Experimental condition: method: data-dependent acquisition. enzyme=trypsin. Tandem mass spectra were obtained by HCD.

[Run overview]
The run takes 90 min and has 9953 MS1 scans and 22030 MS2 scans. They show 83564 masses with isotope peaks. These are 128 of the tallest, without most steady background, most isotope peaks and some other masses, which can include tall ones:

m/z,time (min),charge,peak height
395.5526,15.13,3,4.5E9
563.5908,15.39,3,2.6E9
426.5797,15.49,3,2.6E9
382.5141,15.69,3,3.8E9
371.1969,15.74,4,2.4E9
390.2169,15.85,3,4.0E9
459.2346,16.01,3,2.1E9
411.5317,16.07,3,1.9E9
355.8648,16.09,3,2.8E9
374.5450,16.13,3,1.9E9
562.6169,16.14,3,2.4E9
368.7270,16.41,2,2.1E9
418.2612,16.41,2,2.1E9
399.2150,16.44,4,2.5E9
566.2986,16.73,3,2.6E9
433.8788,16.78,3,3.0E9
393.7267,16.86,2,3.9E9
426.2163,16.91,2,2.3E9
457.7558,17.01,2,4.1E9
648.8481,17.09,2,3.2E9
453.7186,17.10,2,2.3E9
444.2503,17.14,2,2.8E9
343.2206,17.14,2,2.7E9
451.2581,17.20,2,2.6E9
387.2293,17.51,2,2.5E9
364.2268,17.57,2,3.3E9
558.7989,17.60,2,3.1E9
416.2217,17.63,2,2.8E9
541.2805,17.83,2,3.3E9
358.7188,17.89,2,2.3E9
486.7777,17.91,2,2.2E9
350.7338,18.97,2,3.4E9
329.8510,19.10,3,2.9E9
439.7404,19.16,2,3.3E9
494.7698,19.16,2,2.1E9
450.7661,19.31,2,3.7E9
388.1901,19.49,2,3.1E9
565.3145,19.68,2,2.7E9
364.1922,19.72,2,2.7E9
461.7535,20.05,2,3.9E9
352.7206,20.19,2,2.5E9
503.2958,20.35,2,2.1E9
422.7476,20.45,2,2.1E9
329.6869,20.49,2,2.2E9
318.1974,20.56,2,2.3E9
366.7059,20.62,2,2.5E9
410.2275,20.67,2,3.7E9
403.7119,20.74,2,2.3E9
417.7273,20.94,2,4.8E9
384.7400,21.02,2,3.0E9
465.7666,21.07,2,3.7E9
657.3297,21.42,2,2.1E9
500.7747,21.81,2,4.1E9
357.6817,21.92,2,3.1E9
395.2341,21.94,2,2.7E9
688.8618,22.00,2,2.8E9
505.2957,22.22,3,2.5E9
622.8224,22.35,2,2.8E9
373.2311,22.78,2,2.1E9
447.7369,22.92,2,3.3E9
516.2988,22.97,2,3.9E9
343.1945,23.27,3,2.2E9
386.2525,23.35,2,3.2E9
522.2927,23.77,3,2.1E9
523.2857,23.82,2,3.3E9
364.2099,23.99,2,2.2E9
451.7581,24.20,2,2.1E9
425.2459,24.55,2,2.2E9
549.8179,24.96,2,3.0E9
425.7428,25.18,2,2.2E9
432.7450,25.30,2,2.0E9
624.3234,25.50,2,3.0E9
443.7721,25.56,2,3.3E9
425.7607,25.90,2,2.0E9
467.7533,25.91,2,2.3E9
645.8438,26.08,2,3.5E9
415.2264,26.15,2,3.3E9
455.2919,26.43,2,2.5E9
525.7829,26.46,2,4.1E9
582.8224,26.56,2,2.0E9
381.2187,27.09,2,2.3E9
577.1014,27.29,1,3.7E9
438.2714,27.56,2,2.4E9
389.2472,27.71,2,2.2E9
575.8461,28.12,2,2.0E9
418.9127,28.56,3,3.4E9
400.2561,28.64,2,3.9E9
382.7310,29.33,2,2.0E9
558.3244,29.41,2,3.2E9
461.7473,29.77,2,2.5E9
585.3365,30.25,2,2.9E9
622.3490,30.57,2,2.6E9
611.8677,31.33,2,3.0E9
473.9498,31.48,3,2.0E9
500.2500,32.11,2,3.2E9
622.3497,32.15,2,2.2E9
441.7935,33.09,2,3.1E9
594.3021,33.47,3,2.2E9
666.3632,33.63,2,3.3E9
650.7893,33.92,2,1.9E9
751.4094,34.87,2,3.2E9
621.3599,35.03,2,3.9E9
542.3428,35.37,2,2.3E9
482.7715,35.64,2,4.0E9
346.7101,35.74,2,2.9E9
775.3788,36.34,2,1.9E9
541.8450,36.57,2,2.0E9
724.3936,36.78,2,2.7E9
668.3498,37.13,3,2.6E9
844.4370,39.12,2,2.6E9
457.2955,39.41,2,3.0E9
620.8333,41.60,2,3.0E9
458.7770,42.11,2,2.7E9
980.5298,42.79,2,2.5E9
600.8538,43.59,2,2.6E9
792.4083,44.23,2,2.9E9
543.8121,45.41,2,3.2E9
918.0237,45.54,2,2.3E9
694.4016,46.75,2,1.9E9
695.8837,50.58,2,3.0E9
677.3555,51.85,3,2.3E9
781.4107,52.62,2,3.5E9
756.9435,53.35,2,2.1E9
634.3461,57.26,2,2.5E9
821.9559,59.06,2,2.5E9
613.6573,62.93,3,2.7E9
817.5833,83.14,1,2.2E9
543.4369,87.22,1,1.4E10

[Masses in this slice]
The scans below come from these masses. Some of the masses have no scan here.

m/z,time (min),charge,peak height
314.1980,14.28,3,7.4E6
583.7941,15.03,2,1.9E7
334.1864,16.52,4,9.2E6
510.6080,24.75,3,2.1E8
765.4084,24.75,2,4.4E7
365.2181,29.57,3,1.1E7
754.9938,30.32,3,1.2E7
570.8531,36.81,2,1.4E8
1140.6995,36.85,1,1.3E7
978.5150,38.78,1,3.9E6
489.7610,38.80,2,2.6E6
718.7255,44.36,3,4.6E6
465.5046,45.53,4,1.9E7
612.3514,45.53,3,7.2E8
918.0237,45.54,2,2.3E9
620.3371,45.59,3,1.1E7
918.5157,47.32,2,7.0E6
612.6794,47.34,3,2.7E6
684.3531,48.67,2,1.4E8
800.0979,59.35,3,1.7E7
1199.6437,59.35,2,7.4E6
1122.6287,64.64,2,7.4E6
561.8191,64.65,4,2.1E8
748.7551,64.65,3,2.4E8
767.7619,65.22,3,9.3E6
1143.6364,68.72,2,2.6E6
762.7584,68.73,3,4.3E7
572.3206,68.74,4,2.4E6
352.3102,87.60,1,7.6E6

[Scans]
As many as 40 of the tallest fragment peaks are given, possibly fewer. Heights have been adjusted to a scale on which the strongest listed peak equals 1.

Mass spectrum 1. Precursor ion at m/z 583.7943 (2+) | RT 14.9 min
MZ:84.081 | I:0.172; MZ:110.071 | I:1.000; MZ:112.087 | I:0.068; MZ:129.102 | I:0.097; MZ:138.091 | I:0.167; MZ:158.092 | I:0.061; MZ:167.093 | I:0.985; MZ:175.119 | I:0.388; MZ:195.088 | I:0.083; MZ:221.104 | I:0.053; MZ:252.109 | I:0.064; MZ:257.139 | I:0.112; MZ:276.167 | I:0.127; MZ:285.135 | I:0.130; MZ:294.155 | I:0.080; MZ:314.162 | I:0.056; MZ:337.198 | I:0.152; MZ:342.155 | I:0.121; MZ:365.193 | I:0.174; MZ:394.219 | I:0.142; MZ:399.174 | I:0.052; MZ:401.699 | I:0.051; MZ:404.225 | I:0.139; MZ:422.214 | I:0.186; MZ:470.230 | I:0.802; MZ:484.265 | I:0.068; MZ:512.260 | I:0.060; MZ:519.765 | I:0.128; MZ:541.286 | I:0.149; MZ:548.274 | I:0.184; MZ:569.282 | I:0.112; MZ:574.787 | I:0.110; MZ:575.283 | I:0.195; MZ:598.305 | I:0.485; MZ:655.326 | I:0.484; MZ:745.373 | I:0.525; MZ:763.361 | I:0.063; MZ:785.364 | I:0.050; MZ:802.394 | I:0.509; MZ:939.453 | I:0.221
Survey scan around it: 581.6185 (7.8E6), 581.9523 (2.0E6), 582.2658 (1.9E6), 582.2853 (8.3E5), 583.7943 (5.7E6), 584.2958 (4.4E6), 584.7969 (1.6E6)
Ion assignments: y1 +R = 175.12, y2 +T = 276.17, y3 +Q = 404.23, y4 +H[Carbamidomethyl] = 598.31, y5 +G = 655.33, y6 +F = 802.39, y6^2 = 401.70, y7 +H = 939.45, y7^2 = 470.23, y8^2 +V = 519.77, y9^2 +G = 548.27, b4 = 365.19, b5 +F = 512.26, b6 +G = 569.28, b7 +H[Carbamidomethyl] = 763.36, y1-NH3 = 158.09, y6-NH3 = 785.36, a4 = 337.20, a5 = 484.27, a6 = 541.29, precursor-H2O^2 = 574.79, precursor-NH3^2 = 575.28, internal GH[Carbamidomethyl] = 252.11, internal HF-CO = 257.14, internal HF = 285.14, internal GVH = 294.16, internal HFG = 342.16, internal FGH[Carbamidomethyl] = 399.17, Imm-H = 110.07, Imm-R-NH3 = 112.09
ID: AGVHFGH[Carbamidomethyl]QTR, leaning, 70%

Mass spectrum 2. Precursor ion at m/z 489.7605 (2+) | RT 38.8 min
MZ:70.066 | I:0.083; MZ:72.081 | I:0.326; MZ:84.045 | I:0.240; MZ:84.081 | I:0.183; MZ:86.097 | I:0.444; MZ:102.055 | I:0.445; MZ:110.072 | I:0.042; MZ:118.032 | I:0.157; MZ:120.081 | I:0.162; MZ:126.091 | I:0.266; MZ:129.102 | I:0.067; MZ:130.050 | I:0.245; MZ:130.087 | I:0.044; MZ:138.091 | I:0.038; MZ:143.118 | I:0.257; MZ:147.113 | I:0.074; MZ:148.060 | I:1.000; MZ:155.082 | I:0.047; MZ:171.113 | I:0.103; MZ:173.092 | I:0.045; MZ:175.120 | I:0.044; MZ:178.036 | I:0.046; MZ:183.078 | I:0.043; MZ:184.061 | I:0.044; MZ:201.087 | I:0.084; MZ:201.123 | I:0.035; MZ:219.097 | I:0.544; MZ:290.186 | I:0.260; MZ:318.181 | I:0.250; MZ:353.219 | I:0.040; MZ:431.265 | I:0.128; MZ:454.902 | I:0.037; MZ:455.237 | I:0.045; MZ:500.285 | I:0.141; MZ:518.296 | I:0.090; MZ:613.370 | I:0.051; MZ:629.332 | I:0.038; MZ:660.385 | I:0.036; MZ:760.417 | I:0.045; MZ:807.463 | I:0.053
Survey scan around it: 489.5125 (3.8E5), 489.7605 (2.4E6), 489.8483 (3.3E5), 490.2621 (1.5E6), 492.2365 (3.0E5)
Ion assignments: y1 +E = 148.06, y2 +A = 219.10, b2 +K[Acetyl]F = 318.18, b3 +I = 431.27, b4 +S = 518.30, b6 +IE = 760.42, y1-H2O = 130.05, y2-H2O = 201.09, b4-H2O = 500.29, b5-H2O = 613.37, a1 = 143.12, a2 = 290.19, internal IS = 201.12, Imm-E-H2O = 84.05, Imm-L/I = 86.10, Imm-E = 102.06, Imm-F = 120.08, Imm-K(ac)-NH3 = 126.09
ID: K[Acetyl]FISIEAE, fairly confident, 85%

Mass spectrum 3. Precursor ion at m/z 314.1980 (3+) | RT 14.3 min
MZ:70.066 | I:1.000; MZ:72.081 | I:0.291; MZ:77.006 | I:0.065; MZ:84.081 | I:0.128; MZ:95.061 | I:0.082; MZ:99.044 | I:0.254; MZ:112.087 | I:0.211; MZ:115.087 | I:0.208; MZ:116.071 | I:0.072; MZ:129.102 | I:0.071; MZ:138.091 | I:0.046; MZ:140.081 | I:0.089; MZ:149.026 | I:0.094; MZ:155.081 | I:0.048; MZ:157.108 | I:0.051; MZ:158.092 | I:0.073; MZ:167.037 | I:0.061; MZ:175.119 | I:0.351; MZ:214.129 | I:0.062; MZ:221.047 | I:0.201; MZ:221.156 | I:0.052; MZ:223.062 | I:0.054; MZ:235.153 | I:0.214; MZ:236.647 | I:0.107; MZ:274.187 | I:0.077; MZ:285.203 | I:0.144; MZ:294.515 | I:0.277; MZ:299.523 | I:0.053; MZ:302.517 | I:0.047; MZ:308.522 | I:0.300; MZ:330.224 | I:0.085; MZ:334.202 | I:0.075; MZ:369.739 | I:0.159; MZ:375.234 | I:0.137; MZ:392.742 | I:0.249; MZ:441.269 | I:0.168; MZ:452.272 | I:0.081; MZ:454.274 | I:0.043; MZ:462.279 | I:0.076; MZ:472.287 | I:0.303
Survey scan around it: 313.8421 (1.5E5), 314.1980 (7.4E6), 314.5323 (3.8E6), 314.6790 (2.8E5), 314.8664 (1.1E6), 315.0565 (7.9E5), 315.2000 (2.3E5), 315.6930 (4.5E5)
Ion assignments: y1 +R = 175.12, y2 +V = 274.19, y3 +T = 375.23, y4 +P = 472.29, y4^2 = 236.65, y7^2 +GVR = 392.74, b2 +RG = 214.13, b4^2 +VR = 235.15, b6^2 +PT = 334.20, y1-H2O = 157.11, y1-NH3 = 158.09, y4-H2O = 454.27, b4-NH3 = 452.27, a3 = 285.20, precursor-NH3^3 = 308.52, Imm-P = 70.07, Imm-V = 72.08, Imm-R-NH3 = 112.09
ID: RGVRPTVR, confident, 99%

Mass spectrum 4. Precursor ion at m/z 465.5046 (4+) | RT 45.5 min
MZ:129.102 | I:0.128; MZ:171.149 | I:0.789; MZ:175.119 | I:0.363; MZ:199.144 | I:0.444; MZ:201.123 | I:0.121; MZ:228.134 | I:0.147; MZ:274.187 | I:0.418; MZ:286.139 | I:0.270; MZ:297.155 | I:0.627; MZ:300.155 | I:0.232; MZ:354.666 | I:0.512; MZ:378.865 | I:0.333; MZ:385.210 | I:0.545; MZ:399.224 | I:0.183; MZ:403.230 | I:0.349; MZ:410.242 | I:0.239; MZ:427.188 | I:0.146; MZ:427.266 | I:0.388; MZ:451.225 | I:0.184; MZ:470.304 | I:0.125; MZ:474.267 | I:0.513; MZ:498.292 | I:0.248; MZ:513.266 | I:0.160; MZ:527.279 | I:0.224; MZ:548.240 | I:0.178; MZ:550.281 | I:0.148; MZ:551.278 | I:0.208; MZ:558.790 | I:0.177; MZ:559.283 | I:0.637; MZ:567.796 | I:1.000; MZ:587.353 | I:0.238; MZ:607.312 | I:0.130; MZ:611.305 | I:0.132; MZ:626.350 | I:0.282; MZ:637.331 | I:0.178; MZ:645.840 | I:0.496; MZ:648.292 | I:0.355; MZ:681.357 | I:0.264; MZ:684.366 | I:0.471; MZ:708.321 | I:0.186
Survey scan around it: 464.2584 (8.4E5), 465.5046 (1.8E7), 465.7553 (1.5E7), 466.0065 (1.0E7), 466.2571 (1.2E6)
Ion assignments: y1 +R = 175.12, y2 +V = 274.19, y3 +E[Cation:Al] = 427.19, y5 +IA = 611.31, y10^2 = 567.80, y12^2 +GV = 645.84, y13^2 +A = 681.36, b2 +VV = 199.14, b4 +AD = 385.21, b5 +I = 498.29, b7 +AG = 626.35, y5-H2O^2 = 297.16, y6-NH3 = 708.32, y6-NH3^2 = 354.67, y10-H2O^2 = 558.79, y10-NH3^2 = 559.28, y12-NH3^2 = 637.33, a2 = 171.15, internal IN = 228.13, internal VAD = 286.14, internal ADI = 300.16, internal VADI = 399.22, internal PAQI = 410.24
ID: VVADIAGVPAQINIAEVR plus an aluminium ion in place of three protons (+23.958 Da), site not determined, fairly confident, 90%

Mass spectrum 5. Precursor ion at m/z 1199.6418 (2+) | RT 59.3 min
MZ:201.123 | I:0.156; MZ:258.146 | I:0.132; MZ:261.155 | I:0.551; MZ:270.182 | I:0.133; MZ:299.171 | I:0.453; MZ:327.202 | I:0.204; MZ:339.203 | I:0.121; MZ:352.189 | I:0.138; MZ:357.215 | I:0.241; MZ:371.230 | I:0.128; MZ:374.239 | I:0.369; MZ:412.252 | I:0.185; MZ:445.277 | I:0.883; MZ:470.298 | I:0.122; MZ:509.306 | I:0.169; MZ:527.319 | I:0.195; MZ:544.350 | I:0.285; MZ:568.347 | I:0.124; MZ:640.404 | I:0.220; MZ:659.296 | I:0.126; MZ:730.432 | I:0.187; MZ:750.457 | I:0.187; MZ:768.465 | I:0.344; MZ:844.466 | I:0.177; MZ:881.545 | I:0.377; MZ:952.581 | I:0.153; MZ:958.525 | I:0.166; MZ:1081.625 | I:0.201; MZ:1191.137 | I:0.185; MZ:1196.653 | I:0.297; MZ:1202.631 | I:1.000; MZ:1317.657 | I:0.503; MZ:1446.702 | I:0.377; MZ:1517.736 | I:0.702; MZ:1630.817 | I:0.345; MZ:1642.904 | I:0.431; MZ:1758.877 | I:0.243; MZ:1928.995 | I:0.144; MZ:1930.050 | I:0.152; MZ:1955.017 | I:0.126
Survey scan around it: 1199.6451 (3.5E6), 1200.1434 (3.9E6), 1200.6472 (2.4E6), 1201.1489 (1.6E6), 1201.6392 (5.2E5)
Ion assignments: y2 +NK = 261.16, y3 +L = 374.24, y4 +A = 445.28, y5 +V = 544.35, y7 +NW = 844.47, y10 +PFN = 1202.63, y11 +D = 1317.66, y12 +E = 1446.70, y13 +A = 1517.74, y14 +L = 1630.82, y15 +Q = 1758.88, y16 +K[Acetyl] = 1929.00, b2 +IS = 201.12, b4 +LG = 371.23, b5 +V = 470.30, b6 +K[Acetyl] = 640.40, b7 +Q = 768.47, b8 +L = 881.55, b9 +A = 952.58, b10 +E = 1081.63, b11 +D = 1196.65, y3-NH3 = 357.22, y5-NH3 = 527.32, b7-H2O = 750.46, precursor-NH3^2 = 1191.14, internal SLG = 258.15, internal VK[Acetyl] = 270.18, internal K[Acetyl]Q = 299.17, internal GVK[Acetyl] = 327.20, internal K[Acetyl]QL = 412.25, internal PFNNW = 659.30
ID: ISLGVK[Acetyl]QLAEDPFNNWVALNK, fairly confident, 90%

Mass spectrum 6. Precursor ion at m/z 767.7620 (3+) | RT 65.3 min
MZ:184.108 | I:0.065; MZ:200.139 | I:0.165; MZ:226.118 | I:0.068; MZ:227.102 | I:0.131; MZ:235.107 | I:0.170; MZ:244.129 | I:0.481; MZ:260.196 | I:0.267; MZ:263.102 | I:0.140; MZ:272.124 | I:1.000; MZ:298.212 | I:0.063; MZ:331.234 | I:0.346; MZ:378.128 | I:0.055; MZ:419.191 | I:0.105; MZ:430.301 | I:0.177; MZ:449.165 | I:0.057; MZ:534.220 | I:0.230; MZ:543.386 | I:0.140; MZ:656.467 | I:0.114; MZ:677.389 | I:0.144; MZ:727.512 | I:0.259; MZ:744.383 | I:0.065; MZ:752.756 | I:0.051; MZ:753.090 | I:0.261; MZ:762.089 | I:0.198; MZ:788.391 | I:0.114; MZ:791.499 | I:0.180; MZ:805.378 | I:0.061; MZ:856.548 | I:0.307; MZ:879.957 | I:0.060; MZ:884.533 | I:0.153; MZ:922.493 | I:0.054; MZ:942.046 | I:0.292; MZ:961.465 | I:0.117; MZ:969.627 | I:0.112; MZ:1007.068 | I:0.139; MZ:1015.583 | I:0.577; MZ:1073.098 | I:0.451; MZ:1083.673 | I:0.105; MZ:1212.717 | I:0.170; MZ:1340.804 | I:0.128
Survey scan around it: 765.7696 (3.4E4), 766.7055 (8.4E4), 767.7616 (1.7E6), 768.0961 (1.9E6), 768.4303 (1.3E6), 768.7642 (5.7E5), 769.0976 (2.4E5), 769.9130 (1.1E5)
Ion assignments: y2 +LK = 260.20, y3 +A = 331.23, y4 +V = 430.30, y5 +L = 543.39, y6 +L = 656.47, y7 +A = 727.51, y8 +E = 856.55, y9 +L = 969.63, y10 +N = 1083.67, y11 +E = 1212.72, y12 +K = 1340.80, y14^2 +KL = 791.50, y16^2 +AD = 884.53, y17^2 +D = 942.05, y18^2 +F = 1015.58, y18^3 = 677.39, y19^2 +D = 1073.10, b2 +[Carbamidomethyl]-VD = 272.12, b3 +F = 419.19, b4 +D = 534.22, b8 = 961.47, b15^2 = 879.96, y18-NH3^2 = 1007.07, a2 = 244.13, precursor-NH3^3 = 762.09, internal DF-CO = 235.11, internal DF = 263.10, internal ALL = 298.21, internal DFD = 378.13, internal DFDA = 449.17
ID: [Carbamidomethyl]-VDFDADKLKENLEALLVALK, leaning, 80%

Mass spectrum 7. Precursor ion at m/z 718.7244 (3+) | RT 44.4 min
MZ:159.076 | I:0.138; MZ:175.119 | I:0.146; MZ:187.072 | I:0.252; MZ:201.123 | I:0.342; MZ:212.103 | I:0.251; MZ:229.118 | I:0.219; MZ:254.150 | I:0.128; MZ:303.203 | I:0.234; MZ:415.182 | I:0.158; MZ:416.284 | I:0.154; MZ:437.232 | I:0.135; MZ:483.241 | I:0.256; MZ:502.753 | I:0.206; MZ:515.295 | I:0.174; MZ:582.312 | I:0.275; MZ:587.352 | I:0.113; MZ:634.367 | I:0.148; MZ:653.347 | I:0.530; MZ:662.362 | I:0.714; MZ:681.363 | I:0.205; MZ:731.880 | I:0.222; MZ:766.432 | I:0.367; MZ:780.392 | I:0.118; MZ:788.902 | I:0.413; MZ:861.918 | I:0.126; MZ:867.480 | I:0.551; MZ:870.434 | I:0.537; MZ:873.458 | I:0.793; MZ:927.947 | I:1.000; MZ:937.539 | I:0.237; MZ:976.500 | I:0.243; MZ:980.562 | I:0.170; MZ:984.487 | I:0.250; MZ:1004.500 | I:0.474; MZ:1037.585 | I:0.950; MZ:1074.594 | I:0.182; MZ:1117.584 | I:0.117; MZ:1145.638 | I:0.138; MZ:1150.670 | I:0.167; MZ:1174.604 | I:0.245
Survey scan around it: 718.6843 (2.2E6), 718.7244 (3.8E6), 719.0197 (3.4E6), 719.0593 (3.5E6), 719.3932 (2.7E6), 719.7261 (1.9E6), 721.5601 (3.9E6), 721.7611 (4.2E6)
Ion assignments: y1 +R = 175.12, y4 +HNG = 483.24, y5 +V = 582.31, y6 +A = 653.35, y7 +I = 766.43, y8 +T = 867.48, y9 +L = 980.56, y10 +G = 1037.59, y11 +I = 1150.67, b4 = 515.30, b5 +F = 662.36, b7 +PN = 873.46, b7^2 = 437.23, b8 +M = 1004.50, b8^2 = 502.75, b9 +I = 1117.58, b10 +G = 1174.60, a5 = 634.37, a8 = 976.50, internal PN = 212.10
ID: [Carbamidomethyl]-RSTIFPNMIGLTIAVHNGR, tentative, 60%

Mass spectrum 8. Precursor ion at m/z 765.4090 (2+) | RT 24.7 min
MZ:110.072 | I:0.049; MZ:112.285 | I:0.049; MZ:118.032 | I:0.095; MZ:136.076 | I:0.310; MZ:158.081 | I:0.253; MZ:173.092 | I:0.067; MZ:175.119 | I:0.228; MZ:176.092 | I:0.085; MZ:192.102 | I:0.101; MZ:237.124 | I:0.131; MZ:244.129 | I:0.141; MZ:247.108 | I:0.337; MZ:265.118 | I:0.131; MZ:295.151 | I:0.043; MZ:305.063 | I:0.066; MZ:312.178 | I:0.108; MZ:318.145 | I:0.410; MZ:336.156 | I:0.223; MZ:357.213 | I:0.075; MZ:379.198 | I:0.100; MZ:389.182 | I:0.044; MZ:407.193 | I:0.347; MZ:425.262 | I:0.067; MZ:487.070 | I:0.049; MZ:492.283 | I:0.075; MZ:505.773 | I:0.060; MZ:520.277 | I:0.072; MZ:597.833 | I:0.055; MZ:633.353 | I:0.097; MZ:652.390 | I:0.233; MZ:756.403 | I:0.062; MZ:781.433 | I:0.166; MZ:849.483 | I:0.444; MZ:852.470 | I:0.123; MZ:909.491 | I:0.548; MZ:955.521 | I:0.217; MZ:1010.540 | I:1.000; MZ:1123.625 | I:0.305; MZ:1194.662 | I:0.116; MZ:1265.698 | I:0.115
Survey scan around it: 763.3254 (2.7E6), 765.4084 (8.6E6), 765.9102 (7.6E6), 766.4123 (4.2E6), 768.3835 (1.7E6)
Ion assignments: y1 +R = 175.12, y2 +H = 312.18, y3 +I = 425.26, y5 +GK[Acetyl] = 652.39, y6 +E = 781.43, y7 +A = 852.47, y8 +G = 909.49, y9 +T = 1010.54, y9^2 = 505.77, y10 +I = 1123.63, y11 +A = 1194.66, y11^2 = 597.83, y12 +A = 1265.70, y12^2 = 633.35, b2 +YT = 265.12, b3 +A = 336.16, b4 +A = 407.19, b5 +I = 520.28, y2-NH3 = 295.15, b2-H2O = 247.11, b3-H2O = 318.15, b4-H2O = 389.18, a2 = 237.12, a4 = 379.20, a5 = 492.28, precursor-H2O^2 = 756.40, internal TA = 173.09, internal TAA = 244.13, internal TAAI = 357.21, Imm-H = 110.07, Imm-Y = 136.08
ID: YTAAITGAEGK[Acetyl]IHR, fairly confident, 90%

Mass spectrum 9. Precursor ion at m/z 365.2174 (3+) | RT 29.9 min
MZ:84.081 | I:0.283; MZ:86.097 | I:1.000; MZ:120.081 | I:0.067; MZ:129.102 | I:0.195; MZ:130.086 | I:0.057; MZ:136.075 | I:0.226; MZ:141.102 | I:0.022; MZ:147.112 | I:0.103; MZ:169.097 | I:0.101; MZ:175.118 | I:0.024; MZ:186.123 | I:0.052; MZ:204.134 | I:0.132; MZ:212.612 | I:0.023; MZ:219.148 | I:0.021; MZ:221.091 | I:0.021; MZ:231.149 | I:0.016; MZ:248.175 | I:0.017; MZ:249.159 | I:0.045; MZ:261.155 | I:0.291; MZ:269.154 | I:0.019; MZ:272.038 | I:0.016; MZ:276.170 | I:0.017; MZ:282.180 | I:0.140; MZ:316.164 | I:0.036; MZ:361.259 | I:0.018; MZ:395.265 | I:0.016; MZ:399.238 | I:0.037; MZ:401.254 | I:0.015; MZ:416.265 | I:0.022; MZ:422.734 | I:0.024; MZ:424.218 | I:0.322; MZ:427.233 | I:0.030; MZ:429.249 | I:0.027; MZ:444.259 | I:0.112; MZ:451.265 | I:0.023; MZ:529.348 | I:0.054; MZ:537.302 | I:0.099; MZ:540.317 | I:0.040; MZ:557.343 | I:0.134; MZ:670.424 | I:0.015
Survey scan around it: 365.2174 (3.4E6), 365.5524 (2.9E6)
Ion assignments: y1 +K = 147.11, y2 +G = 204.13, y3 +G = 261.16, y4 +Y = 424.22, y4^2 = 212.61, y5 +I = 537.30, y5^2 = 269.15, b2 +KF = 276.17, b4 +PA = 444.26, b5 +I = 557.34, b6 +I = 670.42, y1-H2O = 129.10, y1-NH3 = 130.09, y2-H2O = 186.12, b4-NH3 = 427.23, b5-NH3 = 540.32, a2 = 248.18, a4 = 416.27, a5 = 529.35, internal PA-CO = 141.10, internal PA = 169.10, internal YG = 221.09, internal PAI = 282.18, internal FPA = 316.16, internal PAII = 395.27, internal FPAI = 429.25, Imm-K-NH3 = 84.08, Imm-L/I = 86.10, Imm-F = 120.08, Imm-Y = 136.08
ID: KFPAIIYGGK, confident, 99%

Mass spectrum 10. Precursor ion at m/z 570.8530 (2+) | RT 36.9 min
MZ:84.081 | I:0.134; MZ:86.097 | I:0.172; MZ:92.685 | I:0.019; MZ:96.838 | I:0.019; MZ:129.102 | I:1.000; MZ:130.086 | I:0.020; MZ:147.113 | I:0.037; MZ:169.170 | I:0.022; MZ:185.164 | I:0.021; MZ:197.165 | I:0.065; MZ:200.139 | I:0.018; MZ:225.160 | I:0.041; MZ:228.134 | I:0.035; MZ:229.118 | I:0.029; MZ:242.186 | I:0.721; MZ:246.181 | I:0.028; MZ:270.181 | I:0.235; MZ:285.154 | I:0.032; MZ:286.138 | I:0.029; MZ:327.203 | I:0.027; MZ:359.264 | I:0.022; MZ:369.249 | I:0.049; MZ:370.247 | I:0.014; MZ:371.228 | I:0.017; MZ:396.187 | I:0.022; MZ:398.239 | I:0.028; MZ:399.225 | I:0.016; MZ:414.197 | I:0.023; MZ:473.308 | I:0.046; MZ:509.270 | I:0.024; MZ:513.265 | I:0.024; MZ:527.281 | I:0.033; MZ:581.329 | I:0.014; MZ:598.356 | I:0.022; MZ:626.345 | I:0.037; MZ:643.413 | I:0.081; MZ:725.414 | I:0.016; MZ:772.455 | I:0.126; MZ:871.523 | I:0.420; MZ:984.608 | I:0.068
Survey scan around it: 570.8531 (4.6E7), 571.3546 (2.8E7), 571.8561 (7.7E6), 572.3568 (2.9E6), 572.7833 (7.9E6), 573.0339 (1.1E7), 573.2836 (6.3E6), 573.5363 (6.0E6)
Ion assignments: y1 +K = 147.11, y2 +V = 246.18, y3 +L = 359.26, y4 +N = 473.31, y6 +GI = 643.41, y7 +E = 772.46, y8 +V = 871.52, y9 +I = 984.61, b2 +[Carbamyl]-II = 270.18, b3 +V = 369.25, y1-NH3 = 130.09, a1 = 129.10, a2 = 242.19, internal IN-CO = 200.14, internal IN = 228.13, internal VE = 229.12, internal GIN = 285.15, internal VEG = 286.14, internal NLV = 327.20, internal GINL = 398.24, internal IVEG = 399.23, internal EGIN = 414.20, Imm-K-NH3 = 84.08, Imm-L/I = 86.10
ID: [Carbamyl]-IIVEGINLVK, fairly confident, 85%

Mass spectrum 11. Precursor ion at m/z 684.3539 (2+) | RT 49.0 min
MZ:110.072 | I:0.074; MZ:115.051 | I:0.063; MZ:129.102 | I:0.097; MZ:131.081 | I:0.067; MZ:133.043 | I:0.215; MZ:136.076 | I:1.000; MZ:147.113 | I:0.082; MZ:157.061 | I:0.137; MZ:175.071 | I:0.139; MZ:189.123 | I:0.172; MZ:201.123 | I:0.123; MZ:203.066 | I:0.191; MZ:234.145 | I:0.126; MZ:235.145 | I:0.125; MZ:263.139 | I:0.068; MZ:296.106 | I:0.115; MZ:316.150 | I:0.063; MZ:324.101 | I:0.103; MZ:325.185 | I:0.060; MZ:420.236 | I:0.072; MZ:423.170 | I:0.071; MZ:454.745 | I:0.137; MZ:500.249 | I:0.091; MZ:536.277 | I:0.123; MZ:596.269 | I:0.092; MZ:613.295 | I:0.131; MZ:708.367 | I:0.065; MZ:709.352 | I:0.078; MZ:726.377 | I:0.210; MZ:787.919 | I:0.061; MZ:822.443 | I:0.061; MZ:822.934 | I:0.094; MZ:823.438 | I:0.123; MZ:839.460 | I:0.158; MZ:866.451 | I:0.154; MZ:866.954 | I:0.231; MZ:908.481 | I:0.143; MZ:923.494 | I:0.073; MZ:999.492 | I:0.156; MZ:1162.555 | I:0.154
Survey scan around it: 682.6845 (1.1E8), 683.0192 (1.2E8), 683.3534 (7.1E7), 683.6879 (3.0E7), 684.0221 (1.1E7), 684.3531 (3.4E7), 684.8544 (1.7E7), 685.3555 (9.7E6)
Ion assignments: y1 +K = 147.11, y2 +S = 234.15, y1-H2O = 129.10, Imm-C(cam) = 133.04
ID: [Carbamyl]-TELC[Carbamidomethyl]KALFGASK, doubtful, 30%

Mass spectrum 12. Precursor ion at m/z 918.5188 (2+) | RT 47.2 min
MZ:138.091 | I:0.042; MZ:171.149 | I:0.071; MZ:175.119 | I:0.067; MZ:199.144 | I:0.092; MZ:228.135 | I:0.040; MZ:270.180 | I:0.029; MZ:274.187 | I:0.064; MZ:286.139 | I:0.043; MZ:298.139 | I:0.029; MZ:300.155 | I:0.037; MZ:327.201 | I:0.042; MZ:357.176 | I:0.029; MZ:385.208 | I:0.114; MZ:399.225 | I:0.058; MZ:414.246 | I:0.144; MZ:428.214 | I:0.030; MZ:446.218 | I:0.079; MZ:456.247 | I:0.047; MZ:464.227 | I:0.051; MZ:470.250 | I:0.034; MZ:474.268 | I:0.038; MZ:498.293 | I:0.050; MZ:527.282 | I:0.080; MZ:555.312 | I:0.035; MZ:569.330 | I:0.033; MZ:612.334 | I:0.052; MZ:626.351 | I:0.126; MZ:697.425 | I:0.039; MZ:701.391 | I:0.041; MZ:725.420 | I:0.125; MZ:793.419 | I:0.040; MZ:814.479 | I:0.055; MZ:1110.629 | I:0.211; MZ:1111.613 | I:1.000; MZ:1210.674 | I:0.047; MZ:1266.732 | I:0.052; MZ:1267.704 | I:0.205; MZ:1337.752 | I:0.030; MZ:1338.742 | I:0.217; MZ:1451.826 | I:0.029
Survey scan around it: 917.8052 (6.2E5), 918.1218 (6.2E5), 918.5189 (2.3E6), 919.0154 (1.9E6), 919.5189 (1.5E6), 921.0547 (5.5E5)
Against scan 4, the neutral mass is about 22.97 Da lighter. Recurring here: that scan's b2, b4, b5, b7, y1 and y2.
Ion assignments: y1 +R = 175.12, y2 +V = 274.19, y4 +AE = 474.27, y6 +NI = 701.39, y7 +I = 814.48, y10 +PAQ[Deamidated] = 1111.61, y11 +V = 1210.67, y12 +G = 1267.70, y13 +A = 1338.74, y14 +I = 1451.83, b2 +VV = 199.14, b3 +A = 270.18, b4 +D = 385.21, b5 +I = 498.29, b6 +A = 569.33, b7 +G = 626.35, b8 +V = 725.42, a2 = 171.15, a8 = 697.43, internal IN = 228.14, internal VAD = 286.14, internal PAQ[Deamidated] = 298.14, internal ADI = 300.16, internal Q[Deamidated]IN = 357.18, internal VADI = 399.23, internal AQ[Deamidated]IN = 428.21
ID: VVADIAGVPAQ[Deamidated]INIAEVR, fairly confident, 95%

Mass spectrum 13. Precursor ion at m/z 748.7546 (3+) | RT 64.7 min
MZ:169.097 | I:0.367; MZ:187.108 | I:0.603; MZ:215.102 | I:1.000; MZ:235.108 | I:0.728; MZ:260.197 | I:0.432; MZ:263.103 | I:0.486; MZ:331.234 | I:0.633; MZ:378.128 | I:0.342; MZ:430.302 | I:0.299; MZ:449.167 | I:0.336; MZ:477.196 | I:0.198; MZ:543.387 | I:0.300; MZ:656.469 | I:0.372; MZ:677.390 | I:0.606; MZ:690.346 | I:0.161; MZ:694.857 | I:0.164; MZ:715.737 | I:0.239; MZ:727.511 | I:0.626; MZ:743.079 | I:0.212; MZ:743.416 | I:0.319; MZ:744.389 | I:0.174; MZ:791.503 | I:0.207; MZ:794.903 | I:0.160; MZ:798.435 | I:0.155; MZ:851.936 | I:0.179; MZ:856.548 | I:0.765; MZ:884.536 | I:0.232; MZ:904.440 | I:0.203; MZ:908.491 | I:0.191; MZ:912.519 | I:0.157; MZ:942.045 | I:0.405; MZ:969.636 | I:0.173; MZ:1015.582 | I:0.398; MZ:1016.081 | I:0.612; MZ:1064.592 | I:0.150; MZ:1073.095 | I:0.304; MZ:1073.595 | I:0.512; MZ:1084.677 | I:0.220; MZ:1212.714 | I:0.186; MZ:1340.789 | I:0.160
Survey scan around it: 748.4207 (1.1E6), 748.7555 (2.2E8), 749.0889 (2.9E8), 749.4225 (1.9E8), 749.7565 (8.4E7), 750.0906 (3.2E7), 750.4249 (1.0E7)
Ion assignments: y2 +LK = 260.20, y3 +A = 331.23, y4 +V = 430.30, y5 +L = 543.39, y6 +L = 656.47, y7 +A = 727.51, y8 +E = 856.55, y9 +L = 969.64, y11 +EN = 1212.71, y14^2 +KLK = 791.50, y16^2 +AD = 884.54, y17^2 +D = 942.05, y18^2 +F = 1015.58, y18^3 = 677.39, y19^2 +D = 1073.10, b2 +VD = 215.10, b4 +FD = 477.20, b8 = 904.44, b12^2 = 694.86, b14^2 +EA = 794.90, y19-NH3^2 = 1064.59, a2 = 187.11, precursor-NH3^3 = 743.08, internal DF-CO = 235.11, internal DF = 263.10, internal DFD = 378.13, internal DFDA = 449.17, precursor-NH3^3 M+1 = 743.42, y18^2 M+1 = 1016.08, y19^2 M+1 = 1073.60
ID: VDFDADKLKENLEALLVALK, confident, 99%

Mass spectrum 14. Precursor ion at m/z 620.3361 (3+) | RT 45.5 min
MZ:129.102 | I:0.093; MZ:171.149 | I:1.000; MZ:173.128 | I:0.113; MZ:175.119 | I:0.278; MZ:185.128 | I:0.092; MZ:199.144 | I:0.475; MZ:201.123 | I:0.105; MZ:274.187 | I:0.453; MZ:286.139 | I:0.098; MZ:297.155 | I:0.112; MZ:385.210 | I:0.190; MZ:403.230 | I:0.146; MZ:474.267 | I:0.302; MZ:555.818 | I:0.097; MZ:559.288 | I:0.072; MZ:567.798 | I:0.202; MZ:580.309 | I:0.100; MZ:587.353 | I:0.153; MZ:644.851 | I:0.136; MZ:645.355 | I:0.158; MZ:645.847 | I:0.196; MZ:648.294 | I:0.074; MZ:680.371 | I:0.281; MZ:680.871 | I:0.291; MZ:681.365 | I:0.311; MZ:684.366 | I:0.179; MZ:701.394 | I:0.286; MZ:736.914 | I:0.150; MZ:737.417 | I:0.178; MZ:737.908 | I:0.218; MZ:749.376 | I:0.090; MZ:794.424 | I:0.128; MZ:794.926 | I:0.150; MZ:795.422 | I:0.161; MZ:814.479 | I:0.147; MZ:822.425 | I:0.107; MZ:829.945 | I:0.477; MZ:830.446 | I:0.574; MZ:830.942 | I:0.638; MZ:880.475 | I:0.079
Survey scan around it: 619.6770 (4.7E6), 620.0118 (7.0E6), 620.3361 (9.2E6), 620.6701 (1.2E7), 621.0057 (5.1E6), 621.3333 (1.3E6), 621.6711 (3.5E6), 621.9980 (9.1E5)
Ion assignments: nothing assigned
ID: unidentified

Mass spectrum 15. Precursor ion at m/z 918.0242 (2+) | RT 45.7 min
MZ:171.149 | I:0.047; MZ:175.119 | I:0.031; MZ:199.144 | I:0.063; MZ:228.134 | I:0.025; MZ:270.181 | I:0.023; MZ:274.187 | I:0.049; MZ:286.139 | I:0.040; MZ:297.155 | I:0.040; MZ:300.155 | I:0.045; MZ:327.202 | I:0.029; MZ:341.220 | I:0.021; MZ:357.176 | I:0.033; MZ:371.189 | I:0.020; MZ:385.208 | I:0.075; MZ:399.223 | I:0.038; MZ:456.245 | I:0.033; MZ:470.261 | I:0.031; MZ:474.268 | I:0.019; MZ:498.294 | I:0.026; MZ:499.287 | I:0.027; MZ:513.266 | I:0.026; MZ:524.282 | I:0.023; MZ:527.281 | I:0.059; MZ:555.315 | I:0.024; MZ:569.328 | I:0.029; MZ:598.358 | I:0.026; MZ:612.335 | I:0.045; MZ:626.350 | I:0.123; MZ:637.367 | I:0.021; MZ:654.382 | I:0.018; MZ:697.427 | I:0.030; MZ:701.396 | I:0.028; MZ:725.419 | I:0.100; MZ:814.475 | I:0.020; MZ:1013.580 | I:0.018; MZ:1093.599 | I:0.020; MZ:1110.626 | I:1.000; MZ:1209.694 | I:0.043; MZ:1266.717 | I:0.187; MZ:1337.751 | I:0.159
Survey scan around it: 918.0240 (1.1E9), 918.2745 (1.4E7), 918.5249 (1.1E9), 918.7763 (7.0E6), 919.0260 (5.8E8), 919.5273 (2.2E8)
Compared with scan 12, this peptide measures about 0.99 Da lighter. Shared peaks include that scan's b6, b7, b8, y1, y2, y4, y6 and y7. Shifted by that mass: scan 12's y10 to 1110.63, y11 to 1209.69, y12 to 1266.72, y13 to 1337.75.
Ion assignments: y1 +R = 175.12, y2 +V = 274.19, y4 +AE = 474.27, y6 +NI = 701.40, y7 +I = 814.48, y9 +AQ = 1013.58, y10 +P = 1110.63, y11 +V = 1209.69, y12 +G = 1266.72, y13 +A = 1337.75, b2 +VV = 199.14, b3 +A = 270.18, b4 +D = 385.21, b5 +I = 498.29, b6 +A = 569.33, b7 +G = 626.35, b8 +V = 725.42, y10-NH3 = 1093.60, a2 = 171.15, a7 = 598.36, a8 = 697.43, internal IN = 228.13, internal VAD = 286.14, internal PAQ = 297.16, internal ADI = 300.16, internal INI = 341.22, internal DIAG = 357.18, internal VADI = 399.22, internal PAQIN = 524.28, internal PAQINI = 637.37
ID: VVADIAGVPAQINIAEVR, confident, 99%

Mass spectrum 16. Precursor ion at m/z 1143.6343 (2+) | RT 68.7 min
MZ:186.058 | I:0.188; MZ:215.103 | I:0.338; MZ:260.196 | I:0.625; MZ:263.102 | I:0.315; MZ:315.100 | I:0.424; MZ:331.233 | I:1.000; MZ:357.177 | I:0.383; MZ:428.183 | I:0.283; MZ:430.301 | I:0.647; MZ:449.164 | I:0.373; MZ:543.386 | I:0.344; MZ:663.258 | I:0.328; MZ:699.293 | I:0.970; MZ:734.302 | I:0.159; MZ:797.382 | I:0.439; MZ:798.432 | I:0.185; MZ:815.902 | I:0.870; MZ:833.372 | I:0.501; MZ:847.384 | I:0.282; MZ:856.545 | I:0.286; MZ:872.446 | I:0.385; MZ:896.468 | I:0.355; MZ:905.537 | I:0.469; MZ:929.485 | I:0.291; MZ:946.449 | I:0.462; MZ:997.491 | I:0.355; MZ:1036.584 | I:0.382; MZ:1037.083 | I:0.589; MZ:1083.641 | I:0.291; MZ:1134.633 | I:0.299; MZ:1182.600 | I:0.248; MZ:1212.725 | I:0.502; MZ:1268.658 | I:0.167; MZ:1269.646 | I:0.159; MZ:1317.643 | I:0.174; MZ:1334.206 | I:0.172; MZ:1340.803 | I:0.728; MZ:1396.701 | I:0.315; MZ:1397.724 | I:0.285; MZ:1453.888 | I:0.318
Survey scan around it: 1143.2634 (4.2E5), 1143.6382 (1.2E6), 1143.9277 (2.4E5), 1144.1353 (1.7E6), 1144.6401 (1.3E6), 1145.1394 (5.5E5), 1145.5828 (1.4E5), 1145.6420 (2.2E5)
Against scan 13, the neutral mass is about 42.01 Da heavier. The peaks in common include scan 13's b2, y2, y3, y4, y5, y8 and y11. Moved by the same mass, divided by the ion's charge: scan 13's b8 to 946.45, b14^2 to 815.90, y16^2 to 905.54, y18^2 to 1036.58.
Ion assignments: y2 +LK = 260.20, y3 +A = 331.23, y4 +V = 430.30, y5 +L = 543.39, y8 +EAL = 856.55, y11 +ENL = 1212.73, y12 +K = 1340.80, y13 +L = 1453.89, y16^2 +ADK[Acetyl] = 905.54, y18^2 +FD = 1036.58, b2 +VD = 215.10, b6 = 663.26, b7 +K[Acetyl] = 833.37, b8 +L = 946.45, b11 +KEN = 1317.64, b14^2 +LEA = 815.90, b15^2 +L = 872.45, precursor-H2O^2 = 1134.63, internal DF = 263.10, internal ADK[Acetyl] = 357.18, internal DFDA = 449.16, y18^2 M+1 = 1037.08
ID: VDFDADK[Acetyl]LKENLEALLVALK, fairly confident, 90%

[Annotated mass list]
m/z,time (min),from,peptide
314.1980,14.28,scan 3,RGVRPTVR
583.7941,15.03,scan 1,AGVHFGH[Carbamidomethyl]QTR (uncertain)
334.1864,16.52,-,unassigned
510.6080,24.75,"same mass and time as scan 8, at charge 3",YTAAITGAEGK[Acetyl]IHR
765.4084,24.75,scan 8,YTAAITGAEGK[Acetyl]IHR
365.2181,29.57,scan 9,KFPAIIYGGK
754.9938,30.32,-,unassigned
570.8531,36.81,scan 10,[Carbamyl]-IIVEGINLVK
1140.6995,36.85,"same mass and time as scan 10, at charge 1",[Carbamyl]-IIVEGINLVK
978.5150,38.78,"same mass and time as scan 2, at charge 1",K[Acetyl]FISIEAE
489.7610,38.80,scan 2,K[Acetyl]FISIEAE
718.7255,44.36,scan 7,[Carbamidomethyl]-RSTIFPNMIGLTIAVHNGR (uncertain)
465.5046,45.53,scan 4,VVADIAGVPAQINIAEVR with an aluminium ion in place of three protons (+23.958 Da) (unlocalised)
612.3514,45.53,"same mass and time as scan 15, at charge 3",VVADIAGVPAQINIAEVR
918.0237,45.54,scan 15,VVADIAGVPAQINIAEVR
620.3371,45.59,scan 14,unassigned
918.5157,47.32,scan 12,VVADIAGVPAQ[Deamidated]INIAEVR
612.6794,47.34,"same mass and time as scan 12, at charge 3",VVADIAGVPAQ[Deamidated]INIAEVR
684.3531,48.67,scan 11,[Carbamyl]-TELC[Carbamidomethyl]KALFGASK (only a guess)
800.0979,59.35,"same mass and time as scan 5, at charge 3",ISLGVK[Acetyl]QLAEDPFNNWVALNK
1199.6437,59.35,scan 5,ISLGVK[Acetyl]QLAEDPFNNWVALNK
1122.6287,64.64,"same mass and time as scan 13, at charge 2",VDFDADKLKENLEALLVALK
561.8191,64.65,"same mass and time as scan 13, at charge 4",VDFDADKLKENLEALLVALK
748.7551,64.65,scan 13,VDFDADKLKENLEALLVALK
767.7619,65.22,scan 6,[Carbamidomethyl]-VDFDADKLKENLEALLVALK (uncertain)
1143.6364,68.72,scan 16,VDFDADK[Acetyl]LKENLEALLVALK
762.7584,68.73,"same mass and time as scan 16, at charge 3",VDFDADK[Acetyl]LKENLEALLVALK
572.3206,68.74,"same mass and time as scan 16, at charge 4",VDFDADK[Acetyl]LKENLEALLVALK
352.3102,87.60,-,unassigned